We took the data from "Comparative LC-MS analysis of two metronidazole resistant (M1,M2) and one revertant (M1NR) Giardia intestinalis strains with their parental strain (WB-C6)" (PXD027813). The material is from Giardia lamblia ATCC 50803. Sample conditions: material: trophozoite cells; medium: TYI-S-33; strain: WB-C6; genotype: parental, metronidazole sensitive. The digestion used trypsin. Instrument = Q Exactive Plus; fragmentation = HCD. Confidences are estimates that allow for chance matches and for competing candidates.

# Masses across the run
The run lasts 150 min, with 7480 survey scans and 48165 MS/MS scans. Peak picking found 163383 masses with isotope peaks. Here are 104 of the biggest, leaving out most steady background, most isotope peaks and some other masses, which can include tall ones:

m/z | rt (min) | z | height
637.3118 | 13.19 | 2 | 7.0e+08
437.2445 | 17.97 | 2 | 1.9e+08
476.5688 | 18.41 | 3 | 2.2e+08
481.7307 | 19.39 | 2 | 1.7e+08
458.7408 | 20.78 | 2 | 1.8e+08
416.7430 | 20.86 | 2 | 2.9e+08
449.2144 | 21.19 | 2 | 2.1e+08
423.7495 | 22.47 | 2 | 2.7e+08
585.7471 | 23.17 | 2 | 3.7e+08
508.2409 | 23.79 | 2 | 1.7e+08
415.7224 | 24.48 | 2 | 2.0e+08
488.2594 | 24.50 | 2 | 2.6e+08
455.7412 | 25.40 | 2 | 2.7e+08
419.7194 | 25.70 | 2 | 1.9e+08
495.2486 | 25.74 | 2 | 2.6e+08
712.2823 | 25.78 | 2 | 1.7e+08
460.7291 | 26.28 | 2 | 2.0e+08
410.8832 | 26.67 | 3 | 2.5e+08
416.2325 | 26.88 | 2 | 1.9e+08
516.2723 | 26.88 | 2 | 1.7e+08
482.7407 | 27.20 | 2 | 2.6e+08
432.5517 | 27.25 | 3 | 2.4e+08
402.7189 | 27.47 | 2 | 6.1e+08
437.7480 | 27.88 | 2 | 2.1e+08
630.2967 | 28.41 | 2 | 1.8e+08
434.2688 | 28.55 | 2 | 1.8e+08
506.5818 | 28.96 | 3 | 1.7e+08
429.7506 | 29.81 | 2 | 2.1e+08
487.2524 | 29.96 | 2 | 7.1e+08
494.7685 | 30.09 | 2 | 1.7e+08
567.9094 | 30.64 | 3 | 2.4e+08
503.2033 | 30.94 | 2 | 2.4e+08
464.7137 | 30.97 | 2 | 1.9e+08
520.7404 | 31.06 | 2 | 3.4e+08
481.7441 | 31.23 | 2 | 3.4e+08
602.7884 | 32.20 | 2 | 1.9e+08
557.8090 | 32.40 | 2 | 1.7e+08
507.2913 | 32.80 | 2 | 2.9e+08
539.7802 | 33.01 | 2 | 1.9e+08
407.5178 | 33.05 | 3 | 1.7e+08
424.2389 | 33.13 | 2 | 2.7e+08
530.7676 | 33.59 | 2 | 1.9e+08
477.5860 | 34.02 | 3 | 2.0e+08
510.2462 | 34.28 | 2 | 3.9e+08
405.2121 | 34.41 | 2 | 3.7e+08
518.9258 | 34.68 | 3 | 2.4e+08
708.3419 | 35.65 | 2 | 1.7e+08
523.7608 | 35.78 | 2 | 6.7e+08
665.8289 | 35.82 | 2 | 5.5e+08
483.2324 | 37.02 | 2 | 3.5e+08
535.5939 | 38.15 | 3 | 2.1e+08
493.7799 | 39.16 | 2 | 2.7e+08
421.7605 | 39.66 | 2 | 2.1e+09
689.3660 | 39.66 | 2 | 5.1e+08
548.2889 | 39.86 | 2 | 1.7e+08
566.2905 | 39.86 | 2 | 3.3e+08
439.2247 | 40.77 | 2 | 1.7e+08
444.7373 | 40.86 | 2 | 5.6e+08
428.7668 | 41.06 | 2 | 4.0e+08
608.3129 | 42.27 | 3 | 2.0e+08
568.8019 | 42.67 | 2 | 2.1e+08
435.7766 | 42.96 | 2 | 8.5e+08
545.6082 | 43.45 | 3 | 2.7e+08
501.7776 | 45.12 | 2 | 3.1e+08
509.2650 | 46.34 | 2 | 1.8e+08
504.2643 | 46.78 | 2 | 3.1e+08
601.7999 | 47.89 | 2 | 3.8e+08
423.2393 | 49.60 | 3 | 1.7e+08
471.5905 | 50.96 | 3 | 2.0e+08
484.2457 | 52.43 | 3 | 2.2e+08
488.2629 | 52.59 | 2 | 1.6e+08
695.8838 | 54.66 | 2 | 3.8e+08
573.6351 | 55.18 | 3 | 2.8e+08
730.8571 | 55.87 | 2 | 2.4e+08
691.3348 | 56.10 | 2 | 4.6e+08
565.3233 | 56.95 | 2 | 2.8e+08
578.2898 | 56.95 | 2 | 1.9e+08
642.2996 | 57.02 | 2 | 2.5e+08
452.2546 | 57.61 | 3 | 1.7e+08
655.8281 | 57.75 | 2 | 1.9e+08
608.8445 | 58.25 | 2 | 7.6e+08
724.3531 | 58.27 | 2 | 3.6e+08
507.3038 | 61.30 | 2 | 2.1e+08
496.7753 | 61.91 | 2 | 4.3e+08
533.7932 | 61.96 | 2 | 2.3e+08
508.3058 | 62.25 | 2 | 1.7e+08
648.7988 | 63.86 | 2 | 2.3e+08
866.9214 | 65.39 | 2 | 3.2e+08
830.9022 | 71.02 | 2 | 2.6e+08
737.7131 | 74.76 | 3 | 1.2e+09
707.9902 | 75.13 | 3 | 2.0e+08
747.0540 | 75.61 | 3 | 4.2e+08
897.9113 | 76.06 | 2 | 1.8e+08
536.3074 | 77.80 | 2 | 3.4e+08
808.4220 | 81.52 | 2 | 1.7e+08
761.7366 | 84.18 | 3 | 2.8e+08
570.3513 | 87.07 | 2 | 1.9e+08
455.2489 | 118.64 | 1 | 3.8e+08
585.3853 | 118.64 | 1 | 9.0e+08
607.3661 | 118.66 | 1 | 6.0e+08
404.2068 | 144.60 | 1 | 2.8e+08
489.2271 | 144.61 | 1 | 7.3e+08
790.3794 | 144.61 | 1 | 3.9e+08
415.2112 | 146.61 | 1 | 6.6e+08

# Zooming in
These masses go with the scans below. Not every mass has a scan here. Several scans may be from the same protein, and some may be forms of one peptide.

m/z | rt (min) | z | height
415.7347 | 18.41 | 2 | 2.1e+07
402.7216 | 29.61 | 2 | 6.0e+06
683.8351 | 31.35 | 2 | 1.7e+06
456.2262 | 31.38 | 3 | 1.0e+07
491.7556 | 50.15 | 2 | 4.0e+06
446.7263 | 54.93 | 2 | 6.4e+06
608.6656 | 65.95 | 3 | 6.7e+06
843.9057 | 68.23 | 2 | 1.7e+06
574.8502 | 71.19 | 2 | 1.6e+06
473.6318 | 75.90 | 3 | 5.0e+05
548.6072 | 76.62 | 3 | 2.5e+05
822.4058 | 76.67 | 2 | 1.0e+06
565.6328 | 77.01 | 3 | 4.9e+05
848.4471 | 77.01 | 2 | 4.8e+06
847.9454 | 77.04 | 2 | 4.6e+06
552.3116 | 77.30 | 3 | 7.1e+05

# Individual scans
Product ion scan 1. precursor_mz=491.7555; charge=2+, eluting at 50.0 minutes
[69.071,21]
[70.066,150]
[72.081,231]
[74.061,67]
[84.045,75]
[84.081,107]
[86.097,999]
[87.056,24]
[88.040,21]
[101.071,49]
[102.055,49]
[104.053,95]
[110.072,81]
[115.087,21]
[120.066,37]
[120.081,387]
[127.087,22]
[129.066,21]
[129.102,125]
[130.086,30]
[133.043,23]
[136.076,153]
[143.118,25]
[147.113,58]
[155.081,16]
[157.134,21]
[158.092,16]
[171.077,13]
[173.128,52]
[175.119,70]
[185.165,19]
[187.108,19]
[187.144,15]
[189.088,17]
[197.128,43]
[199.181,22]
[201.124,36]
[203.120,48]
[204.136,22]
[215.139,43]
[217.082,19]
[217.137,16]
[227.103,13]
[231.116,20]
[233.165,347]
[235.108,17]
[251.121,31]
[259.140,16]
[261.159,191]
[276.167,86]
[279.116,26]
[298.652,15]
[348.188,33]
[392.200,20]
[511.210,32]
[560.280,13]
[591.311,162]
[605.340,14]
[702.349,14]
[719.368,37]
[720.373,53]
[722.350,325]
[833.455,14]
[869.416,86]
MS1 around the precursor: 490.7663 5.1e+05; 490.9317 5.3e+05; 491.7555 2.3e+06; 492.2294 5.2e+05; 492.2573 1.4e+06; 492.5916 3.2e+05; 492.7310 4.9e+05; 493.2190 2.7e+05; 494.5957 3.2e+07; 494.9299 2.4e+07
What it could be:
#1 IFMVSETR	99%
Source protein: Kinase, NEK (GL50803_0024321, A8BUH6)
Explained peaks:
  175.119 y1
  276.167 y2
  591.311 y5
  722.350 y6
  869.416 y7
  261.159 b2
  392.200 b3
  158.092 y1-17
  259.140 y2-17
  233.165 a2
  187.108 VS internal
  189.088 SE-28 internal
  203.120 MV-28 internal
  217.082 SE internal
  231.116 MV internal
  251.121 FM-28 internal
  279.116 FM internal
  72.081 V immonium
  74.061 T immonium
  84.045 E-18 immonium
  86.097 L/I immonium
  102.055 E immonium
  104.053 M immonium
  120.081 F immonium

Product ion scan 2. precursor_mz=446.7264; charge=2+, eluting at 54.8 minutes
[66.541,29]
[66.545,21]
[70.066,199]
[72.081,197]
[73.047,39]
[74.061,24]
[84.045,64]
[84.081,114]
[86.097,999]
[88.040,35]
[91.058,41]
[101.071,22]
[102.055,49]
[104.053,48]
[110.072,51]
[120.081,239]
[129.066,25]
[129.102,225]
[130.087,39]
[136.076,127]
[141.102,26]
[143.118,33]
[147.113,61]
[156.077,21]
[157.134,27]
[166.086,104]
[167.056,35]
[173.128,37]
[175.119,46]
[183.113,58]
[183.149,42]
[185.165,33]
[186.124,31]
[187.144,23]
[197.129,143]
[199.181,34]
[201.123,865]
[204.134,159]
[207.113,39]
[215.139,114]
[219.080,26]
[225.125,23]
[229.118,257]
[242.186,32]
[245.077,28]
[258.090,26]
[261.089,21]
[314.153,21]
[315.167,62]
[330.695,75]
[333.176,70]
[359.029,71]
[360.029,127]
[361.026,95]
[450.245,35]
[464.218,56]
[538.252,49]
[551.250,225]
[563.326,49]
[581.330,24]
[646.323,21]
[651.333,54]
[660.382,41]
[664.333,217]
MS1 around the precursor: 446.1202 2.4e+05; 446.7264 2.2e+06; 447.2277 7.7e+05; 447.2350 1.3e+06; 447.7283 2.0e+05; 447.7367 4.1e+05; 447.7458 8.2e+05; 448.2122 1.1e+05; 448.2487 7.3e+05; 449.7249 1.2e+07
What it could be:
#1 DLLSMEGK	99%
Source protein: Kinase, NEK (GL50803_0024321, A8BUH6)
Explained peaks:
  147.113 y1
  204.134 y2
  333.176 y3
  464.218 y4
  551.250 y5
  664.333 y6
  229.118 b2
  129.102 y1-18
  130.087 y1-17
  186.124 y2-18
  315.167 y3-18
  646.323 y6-18
  88.040 a1
  201.123 a2
  219.080 SM internal
  261.089 ME internal
  84.045 E-18 immonium
  84.081 K-17 immonium
  86.097 L/I immonium
  102.055 E immonium
  104.053 M immonium

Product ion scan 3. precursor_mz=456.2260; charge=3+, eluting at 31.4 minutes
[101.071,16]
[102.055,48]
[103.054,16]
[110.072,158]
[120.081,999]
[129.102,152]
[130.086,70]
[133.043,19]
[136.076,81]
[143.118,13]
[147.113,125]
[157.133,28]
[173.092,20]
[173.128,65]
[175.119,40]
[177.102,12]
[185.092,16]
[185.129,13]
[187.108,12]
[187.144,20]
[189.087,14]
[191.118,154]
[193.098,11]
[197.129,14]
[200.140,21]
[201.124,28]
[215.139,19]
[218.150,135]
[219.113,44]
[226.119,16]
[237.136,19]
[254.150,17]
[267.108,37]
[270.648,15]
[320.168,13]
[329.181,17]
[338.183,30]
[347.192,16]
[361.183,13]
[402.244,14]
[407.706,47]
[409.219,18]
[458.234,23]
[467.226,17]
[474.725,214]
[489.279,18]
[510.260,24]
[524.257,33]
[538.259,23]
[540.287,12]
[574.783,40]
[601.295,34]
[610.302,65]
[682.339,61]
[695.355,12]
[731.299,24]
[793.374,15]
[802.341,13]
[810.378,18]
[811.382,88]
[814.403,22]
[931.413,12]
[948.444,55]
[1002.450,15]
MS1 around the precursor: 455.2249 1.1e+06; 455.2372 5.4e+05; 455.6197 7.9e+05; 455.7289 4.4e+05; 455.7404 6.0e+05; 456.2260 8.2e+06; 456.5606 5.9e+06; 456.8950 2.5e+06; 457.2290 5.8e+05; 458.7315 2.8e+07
What it could be:
#1 FATVHEATYEAK	99%
Source protein: Kinase, NEK (GL50803_0024321, A8BUH6)
Explained peaks:
  147.113 y1
  218.150 y2
  347.192 y3
  510.260 y4
  682.339 y6
  811.382 y7
  948.444 y8
  474.725 y8^2
  524.257 y9^2
  574.783 y10^2
  610.302 y11^2
  219.113 b2
  129.102 y1-18
  130.086 y1-17
  200.140 y2-18
  201.124 y2-17
  329.181 y3-18
  793.374 y7-18
  931.413 y8-17
  601.295 y11-18^2
  191.118 a2
  173.092 AT internal
  237.136 VH internal
  267.108 HE internal
  338.183 TVH internal
  409.219 ATVH internal
  467.226 TVHE internal
  102.055 E immonium
  110.072 H immonium
  120.081 F immonium
  136.076 Y immonium

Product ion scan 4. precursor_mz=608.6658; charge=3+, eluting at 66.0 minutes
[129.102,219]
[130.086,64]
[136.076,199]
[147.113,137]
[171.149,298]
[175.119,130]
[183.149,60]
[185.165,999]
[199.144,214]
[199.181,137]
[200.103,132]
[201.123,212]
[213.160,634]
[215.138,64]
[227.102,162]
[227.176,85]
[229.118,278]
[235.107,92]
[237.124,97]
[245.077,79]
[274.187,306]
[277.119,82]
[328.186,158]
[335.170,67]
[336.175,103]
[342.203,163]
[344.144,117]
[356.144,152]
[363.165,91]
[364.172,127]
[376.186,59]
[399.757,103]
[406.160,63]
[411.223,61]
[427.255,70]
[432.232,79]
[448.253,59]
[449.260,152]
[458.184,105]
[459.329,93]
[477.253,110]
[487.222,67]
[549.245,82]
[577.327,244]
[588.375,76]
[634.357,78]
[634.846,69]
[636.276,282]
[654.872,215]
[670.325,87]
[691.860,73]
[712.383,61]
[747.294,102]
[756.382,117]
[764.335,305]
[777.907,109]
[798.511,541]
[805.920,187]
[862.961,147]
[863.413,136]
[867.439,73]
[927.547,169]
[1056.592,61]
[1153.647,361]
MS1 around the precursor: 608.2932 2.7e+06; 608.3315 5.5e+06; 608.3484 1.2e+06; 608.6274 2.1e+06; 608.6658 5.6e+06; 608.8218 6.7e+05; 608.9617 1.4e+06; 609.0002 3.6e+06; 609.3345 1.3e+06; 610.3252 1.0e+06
What it could be:
#1 VLVEDNPEEPLEALKK via the M+1 peak	99%
Source protein: Kinase, NEK (GL50803_0024321, A8BUH6)
Explained peaks:
  147.113 y1
  459.329 y4
  588.375 y5
  798.511 y7
  399.757 y7^2
  927.547 y8
  1056.592 y9
  1153.647 y10
  577.327 y10^2
  691.860 y12^2
  756.382 y13^2
  805.920 y14^2
  213.160 b2
  129.102 y1-18
  130.086 y1-17
  185.165 a2
  342.203 LVE internal
  344.144 VED internal
  356.144 PEE internal
  411.223 PLEA internal
  427.255 LEAL internal

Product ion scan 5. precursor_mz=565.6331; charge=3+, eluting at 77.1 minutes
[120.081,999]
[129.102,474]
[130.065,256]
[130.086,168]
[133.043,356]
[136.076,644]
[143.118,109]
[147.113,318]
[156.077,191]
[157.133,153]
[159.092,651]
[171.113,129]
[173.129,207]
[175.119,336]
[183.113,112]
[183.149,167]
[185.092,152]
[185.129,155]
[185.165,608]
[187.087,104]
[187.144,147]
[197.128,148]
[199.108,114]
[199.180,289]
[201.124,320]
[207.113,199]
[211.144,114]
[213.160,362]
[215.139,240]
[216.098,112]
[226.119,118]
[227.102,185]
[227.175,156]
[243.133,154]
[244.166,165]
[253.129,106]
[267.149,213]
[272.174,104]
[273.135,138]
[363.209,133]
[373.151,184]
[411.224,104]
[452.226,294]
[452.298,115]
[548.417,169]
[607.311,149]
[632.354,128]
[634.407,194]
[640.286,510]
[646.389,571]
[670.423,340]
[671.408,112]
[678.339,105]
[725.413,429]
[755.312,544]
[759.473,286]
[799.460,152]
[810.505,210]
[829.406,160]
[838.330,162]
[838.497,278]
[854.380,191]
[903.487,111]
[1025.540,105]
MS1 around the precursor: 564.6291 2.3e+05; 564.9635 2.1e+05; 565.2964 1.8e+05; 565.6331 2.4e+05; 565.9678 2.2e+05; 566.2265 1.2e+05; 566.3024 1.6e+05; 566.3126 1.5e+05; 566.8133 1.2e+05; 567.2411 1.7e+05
What it could be:
#1 VLVEDNPEEPLEALK	90%
Source protein: Kinase, NEK (GL50803_0024321, A8BUH6)
Explained peaks:
  147.113 y1
  670.423 y6
  799.460 y7
  1025.540 y9
  213.160 b2
  129.102 y1-18
  130.086 y1-17
  185.165 a2

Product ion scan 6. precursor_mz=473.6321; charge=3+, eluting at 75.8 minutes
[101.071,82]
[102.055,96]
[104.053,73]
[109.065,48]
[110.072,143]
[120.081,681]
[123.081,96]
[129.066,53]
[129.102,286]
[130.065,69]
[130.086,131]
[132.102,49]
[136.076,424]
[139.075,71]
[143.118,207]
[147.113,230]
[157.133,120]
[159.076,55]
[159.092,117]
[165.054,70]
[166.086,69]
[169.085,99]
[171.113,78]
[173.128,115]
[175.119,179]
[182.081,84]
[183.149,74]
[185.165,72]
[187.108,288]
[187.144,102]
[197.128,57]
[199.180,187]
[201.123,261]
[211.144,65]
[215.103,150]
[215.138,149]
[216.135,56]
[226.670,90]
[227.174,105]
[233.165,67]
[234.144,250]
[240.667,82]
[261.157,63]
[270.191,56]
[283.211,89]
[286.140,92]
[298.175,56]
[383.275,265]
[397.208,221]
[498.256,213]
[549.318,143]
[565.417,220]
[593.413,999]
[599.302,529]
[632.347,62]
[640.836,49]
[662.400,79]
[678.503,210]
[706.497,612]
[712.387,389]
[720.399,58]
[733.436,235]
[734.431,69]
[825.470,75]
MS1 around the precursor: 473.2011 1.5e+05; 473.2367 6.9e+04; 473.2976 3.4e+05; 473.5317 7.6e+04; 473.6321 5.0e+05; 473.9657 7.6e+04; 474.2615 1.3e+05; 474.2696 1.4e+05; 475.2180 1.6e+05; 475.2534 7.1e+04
What it could be:
#1 IRLPLIITTYSK via the M+1 peak	99%
Source protein: Kinase, NEK (GL50803_0024321, A8BUH6)
Explained peaks:
  147.113 y1
  234.144 y2
  397.208 y3
  498.256 y4
  599.302 y5
  712.387 y6
  825.470 y7
  270.191 b2
  383.275 b3
  240.667 b4^2
  593.413 b5
  706.497 b6
  129.102 y1-18
  130.086 y1-17
  216.135 y2-18
  565.417 a5
  678.503 a6
  183.149 LP-28 internal
  187.144 IT-28 internal
  197.128 IT-18 internal
  199.180 LI-28 internal
  211.144 LP internal
  215.138 IT internal
  227.174 LI internal
  136.076 Y immonium

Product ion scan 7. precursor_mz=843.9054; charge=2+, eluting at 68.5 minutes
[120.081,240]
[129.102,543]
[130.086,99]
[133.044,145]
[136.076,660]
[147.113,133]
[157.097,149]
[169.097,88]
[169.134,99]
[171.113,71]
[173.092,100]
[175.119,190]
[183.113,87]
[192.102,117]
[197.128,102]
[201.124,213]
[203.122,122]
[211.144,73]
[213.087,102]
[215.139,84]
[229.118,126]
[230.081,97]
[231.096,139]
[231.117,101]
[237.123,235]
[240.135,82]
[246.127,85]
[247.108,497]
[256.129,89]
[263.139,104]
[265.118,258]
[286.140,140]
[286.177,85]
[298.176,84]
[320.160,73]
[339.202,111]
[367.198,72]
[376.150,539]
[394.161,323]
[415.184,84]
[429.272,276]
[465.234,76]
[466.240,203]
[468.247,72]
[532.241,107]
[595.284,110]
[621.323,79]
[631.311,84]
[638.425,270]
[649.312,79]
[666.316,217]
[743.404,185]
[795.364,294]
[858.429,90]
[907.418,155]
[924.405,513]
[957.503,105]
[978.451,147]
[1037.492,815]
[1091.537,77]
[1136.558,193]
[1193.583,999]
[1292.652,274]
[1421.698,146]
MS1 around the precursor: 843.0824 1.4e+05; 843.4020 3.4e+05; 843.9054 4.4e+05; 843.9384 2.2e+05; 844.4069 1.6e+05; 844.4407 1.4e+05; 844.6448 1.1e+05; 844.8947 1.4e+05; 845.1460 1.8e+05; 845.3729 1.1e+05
What it could be:
#1 YTEVGVIEEAEYQR via the M+1 peak	99%
Source protein: Kinase, NEK (GL50803_0024321, A8BUH6)
Explained peaks:
  175.119 y1
  466.240 y3
  595.284 y4
  666.316 y5
  795.364 y6
  924.405 y7
  1037.492 y8
  1136.558 y9
  1193.583 y10
  1292.652 y11
  1421.698 y12
  265.118 b2
  394.161 b3
  1091.537 b10
  247.108 b2-18
  376.150 b3-18
  532.241 b5-18
  631.311 b6-18
  237.123 a2
  129.102 VG-28 internal
  157.097 VG internal
  201.124 EV-28 internal
  213.087 TE-18 internal
  229.118 EV internal
  231.096 TE internal
  286.140 EVG internal
  136.076 Y immonium

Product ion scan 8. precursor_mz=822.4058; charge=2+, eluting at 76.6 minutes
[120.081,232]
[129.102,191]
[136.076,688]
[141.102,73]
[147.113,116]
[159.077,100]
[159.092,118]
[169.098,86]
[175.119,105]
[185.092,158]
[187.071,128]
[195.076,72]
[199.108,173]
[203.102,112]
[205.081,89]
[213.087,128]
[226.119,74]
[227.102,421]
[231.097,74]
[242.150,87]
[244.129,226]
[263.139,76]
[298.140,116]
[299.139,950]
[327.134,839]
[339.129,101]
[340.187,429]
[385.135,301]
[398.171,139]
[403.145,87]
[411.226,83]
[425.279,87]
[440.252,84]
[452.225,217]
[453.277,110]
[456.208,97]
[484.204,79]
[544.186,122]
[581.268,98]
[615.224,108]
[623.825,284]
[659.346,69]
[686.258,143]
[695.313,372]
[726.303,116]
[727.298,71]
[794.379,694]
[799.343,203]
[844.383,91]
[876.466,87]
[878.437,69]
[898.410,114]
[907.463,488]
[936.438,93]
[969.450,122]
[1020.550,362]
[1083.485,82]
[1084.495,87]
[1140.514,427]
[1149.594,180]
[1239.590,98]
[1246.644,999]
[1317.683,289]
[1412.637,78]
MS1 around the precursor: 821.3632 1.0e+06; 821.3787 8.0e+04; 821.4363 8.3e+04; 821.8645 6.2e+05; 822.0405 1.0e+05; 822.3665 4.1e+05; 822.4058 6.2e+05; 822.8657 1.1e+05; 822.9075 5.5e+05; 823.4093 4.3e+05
What it could be:
#1 YYAPELIVNEGYGR	99%
Source protein: Kinase, NEK (GL50803_0024321, A8BUH6)
Explained peaks:
  175.119 y1
  452.225 y4
  581.268 y5
  695.313 y6
  794.379 y7
  907.463 y8
  1020.550 y9
  1149.594 y10
  1246.644 y11
  623.825 y11^2
  1317.683 y12
  659.346 y12^2
  327.134 b2
  398.171 b3
  299.139 a2
  141.102 AP-28 internal
  159.077 EG-28 internal
  169.098 AP internal
  187.071 EG internal
  199.108 PE-28 internal
  227.102 PE internal
  298.140 APE internal
  340.187 PEL internal
  411.226 APEL internal
  136.076 Y immonium

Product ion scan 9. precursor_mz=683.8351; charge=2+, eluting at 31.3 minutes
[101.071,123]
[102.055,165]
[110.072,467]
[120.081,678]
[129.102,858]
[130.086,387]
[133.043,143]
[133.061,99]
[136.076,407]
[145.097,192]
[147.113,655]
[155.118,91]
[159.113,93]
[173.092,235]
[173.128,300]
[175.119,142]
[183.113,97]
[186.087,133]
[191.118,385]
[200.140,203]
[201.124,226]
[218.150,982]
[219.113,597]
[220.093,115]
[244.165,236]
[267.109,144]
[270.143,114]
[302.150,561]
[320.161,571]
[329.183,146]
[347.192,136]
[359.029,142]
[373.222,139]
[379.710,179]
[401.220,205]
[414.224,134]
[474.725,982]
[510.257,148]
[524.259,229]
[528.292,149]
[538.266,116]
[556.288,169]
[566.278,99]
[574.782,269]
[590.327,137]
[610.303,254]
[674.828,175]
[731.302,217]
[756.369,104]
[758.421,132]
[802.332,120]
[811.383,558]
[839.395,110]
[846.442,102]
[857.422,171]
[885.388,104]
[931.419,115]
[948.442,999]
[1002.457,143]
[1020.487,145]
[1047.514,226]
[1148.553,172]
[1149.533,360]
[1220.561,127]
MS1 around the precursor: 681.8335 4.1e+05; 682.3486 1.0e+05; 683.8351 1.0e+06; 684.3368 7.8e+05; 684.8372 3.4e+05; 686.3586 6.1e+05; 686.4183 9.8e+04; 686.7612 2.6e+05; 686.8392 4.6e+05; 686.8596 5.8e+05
Same neutral mass as scan 3, at another charge and at about the same time. The peaks in common include scan 3's y3, y4, y7, y8, y8^2, y9^2, y10^2 and y11^2.
What it could be:
#1 FATVHEATYEAK	99%
Source protein: Kinase, NEK (GL50803_0024321, A8BUH6)
Explained peaks:
  147.113 y1
  218.150 y2
  347.192 y3
  510.257 y4
  811.383 y7
  948.442 y8
  474.725 y8^2
  1047.514 y9
  524.259 y9^2
  1148.553 y10
  574.782 y10^2
  610.303 y11^2
  219.113 b2
  320.161 b3
  556.288 b5
  756.369 b7
  857.422 b8
  1020.487 b9
  1220.561 b11
  129.102 y1-18
  130.086 y1-17
  200.140 y2-18
  201.124 y2-17
  329.183 y3-18
  931.419 y8-17
  302.150 b3-18
  401.220 b4-18
  191.118 a2
  528.292 a5
  674.828 parent-18^2
  145.097 AT-28 internal
  173.092 AT internal
  267.109 HE internal
  102.055 E immonium
  110.072 H immonium
  120.081 F immonium
  136.076 Y immonium

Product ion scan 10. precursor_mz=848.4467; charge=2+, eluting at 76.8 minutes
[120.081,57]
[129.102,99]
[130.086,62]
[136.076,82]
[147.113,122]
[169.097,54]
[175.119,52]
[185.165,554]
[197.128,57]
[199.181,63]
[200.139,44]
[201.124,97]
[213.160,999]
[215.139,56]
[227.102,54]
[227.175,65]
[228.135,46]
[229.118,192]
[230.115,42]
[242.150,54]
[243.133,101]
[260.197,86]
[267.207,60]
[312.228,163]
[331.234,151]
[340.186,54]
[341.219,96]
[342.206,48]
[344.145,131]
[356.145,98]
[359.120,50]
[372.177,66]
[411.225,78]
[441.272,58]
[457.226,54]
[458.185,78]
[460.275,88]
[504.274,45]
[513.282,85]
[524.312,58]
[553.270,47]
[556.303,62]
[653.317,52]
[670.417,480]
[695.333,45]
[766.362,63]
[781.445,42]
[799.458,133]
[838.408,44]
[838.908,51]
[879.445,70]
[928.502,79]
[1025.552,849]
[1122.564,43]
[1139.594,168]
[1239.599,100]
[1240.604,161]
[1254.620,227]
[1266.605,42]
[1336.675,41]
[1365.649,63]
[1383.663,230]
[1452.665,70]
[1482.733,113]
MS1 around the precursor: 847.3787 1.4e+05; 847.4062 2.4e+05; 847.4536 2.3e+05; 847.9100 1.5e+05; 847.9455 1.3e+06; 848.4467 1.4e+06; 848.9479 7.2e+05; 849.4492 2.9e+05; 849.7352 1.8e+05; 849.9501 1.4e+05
What it could be:
#1 VLVEDNPEEPLEALK via the M+1 peak	99%
Source protein: Kinase, NEK (GL50803_0024321, A8BUH6)
Explained peaks:
  147.113 y1
  260.197 y2
  331.234 y3
  460.275 y4
  670.417 y6
  799.458 y7
  928.502 y8
  1025.552 y9
  513.282 y9^2
  1139.594 y10
  1254.620 y11
  1383.663 y12
  1482.733 y13
  213.160 b2
  312.228 b3
  441.272 b4
  556.303 b5
  129.102 y1-18
  130.086 y1-17
  781.445 y7-18
  504.274 y9-18^2
  1122.564 y10-17
  1365.649 y12-18
  653.317 b6-17
  185.165 a2
  201.124 VE-28 internal
  215.139 LE-28 internal
  227.102 PE internal
  229.118 VE internal
  243.133 LE internal
  340.186 EPL internal
  344.145 VED internal
  356.145 PEE internal
  359.120 EDN internal
  411.225 PLEA internal
  457.226 LVED internal
  458.185 VEDN internal

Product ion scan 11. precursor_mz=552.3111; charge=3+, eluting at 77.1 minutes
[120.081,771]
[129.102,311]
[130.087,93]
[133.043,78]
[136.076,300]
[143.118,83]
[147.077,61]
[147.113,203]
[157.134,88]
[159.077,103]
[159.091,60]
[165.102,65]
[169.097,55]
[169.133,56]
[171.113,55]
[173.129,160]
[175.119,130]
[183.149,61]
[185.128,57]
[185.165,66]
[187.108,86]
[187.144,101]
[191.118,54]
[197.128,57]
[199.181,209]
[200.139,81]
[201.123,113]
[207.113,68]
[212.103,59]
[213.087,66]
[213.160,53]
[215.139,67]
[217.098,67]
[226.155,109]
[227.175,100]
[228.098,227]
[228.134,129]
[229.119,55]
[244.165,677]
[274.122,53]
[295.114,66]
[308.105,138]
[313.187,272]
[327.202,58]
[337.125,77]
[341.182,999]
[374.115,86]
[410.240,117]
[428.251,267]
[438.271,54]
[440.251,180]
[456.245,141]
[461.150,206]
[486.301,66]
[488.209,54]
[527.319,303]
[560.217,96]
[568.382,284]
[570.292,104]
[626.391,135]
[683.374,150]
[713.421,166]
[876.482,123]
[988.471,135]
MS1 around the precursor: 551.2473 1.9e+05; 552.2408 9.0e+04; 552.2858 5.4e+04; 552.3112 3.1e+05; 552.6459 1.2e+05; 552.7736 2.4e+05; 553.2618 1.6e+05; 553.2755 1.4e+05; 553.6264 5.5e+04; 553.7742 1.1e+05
What it could be:
#1 KLVNLVSSMLNPDPK	99%
Source protein: Kinase, NEK (GL50803_0024321, A8BUH6)
Explained peaks:
  147.113 y1
  244.165 y2
  456.245 y4
  570.292 y5
  683.374 y6
  988.471 y9
  568.382 b5
  129.102 y1-18
  130.087 y1-17
  226.155 y2-18
  341.182 y3-18
  438.271 b4-17
  327.202 LVN internal

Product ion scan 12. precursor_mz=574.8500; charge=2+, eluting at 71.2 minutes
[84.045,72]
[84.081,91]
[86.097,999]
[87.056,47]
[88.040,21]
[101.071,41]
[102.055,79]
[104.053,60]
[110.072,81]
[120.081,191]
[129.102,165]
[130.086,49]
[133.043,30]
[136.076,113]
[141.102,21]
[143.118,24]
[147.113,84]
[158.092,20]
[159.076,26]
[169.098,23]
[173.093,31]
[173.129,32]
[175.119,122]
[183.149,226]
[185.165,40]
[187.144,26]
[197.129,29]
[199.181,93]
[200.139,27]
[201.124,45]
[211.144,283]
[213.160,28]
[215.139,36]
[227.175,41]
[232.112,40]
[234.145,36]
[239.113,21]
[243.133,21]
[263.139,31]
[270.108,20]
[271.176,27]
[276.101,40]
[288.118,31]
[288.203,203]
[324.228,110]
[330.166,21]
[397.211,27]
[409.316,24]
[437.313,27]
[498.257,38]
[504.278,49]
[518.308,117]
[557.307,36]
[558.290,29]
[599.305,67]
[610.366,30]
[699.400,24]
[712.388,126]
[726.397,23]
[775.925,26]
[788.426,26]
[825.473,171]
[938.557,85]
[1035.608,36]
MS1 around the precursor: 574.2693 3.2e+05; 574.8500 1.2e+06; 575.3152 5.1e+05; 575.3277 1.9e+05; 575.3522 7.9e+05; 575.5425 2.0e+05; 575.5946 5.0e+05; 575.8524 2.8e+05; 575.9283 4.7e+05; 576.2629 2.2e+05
What it could be:
#1 LPLIITTYSK	99%
Source protein: Kinase, NEK (GL50803_0024321, A8BUH6)
Explained peaks:
  147.113 y1
  234.145 y2
  397.211 y3
  498.257 y4
  599.305 y5
  712.388 y6
  825.473 y7
  938.557 y8
  1035.608 y9
  518.308 y9^2
  211.144 b2
  324.228 b3
  437.313 b4
  129.102 y1-18
  130.086 y1-17
  183.149 a2
  409.316 a4
  187.144 IT-28 internal
  197.129 IT-18 internal
  199.181 LI-28 internal
  215.139 IT internal
  227.175 LI internal
  84.081 K-17 immonium
  86.097 L/I immonium
  136.076 Y immonium

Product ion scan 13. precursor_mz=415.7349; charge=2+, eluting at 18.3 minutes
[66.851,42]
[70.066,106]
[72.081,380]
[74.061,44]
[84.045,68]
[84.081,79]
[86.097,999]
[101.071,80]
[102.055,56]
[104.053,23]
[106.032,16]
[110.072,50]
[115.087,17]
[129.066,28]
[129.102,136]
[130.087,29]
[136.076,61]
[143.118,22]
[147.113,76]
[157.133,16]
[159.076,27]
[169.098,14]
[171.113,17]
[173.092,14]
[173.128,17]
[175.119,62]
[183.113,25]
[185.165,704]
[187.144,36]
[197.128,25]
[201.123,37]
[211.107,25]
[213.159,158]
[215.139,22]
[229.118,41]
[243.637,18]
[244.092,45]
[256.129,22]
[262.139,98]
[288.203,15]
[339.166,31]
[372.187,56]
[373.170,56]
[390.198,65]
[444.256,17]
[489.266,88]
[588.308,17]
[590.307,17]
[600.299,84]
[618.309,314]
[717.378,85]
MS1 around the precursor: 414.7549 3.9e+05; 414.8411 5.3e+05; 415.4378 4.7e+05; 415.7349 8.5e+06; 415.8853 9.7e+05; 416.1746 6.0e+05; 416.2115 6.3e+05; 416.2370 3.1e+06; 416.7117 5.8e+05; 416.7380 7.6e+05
What it could be:
#1 LVEVQDK	99%
Source protein: Kinase, NEK (GL50803_0024321, A8BUH6)
Explained peaks:
  147.113 y1
  262.139 y2
  390.198 y3
  489.266 y4
  618.309 y5
  717.378 y6
  213.159 b2
  129.102 y1-18
  130.087 y1-17
  372.187 y3-18
  373.170 y3-17
  600.299 y5-18
  185.165 a2
  201.123 VE-28 internal
  211.107 VE-18 internal
  229.118 VE internal
  244.092 QD internal
  72.081 V immonium
  84.045 E-18 immonium
  84.081 K-17 immonium
  86.097 L/I immonium
  101.071 Q immonium
  102.055 E immonium

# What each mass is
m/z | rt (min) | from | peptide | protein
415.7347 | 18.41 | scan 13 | LVEVQDK | Kinase, NEK (A8BUH6)
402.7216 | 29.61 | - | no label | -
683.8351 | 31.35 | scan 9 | FATVHEATYEAK | Kinase, NEK (A8BUH6)
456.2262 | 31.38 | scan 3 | FATVHEATYEAK | Kinase, NEK (A8BUH6)
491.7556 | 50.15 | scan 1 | IFMVSETR | Kinase, NEK (A8BUH6)
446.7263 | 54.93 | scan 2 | DLLSMEGK | Kinase, NEK (A8BUH6)
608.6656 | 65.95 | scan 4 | VLVEDNPEEPLEALKK via the M+1 peak | Kinase, NEK (A8BUH6)
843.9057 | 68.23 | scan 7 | YTEVGVIEEAEYQR via the M+1 peak | Kinase, NEK (A8BUH6)
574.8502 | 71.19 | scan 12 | LPLIITTYSK | Kinase, NEK (A8BUH6)
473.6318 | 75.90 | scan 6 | IRLPLIITTYSK via the M+1 peak | Kinase, NEK (A8BUH6)
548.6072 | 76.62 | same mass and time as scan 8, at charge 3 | YYAPELIVNEGYGR | Kinase, NEK (A8BUH6)
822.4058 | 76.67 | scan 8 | YYAPELIVNEGYGR | Kinase, NEK (A8BUH6)
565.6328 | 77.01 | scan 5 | VLVEDNPEEPLEALK | Kinase, NEK (A8BUH6)
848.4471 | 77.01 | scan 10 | VLVEDNPEEPLEALK via the M+1 peak | Kinase, NEK (A8BUH6)
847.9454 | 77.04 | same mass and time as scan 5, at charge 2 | VLVEDNPEEPLEALK | Kinase, NEK (A8BUH6)
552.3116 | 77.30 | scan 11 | KLVNLVSSMLNPDPK | Kinase, NEK (A8BUH6)

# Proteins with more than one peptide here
- Scans 1, 2, 3, 4, 5, 6, 7, 8, 9, 10, 11, 12 and 13: 11 peptides of Kinase, NEK (GL50803_0024321, A8BUH6). These scans cover residues 10-30, 69-80, 155-162, 173-180, 190-203 and 222-264 of its 288 residues.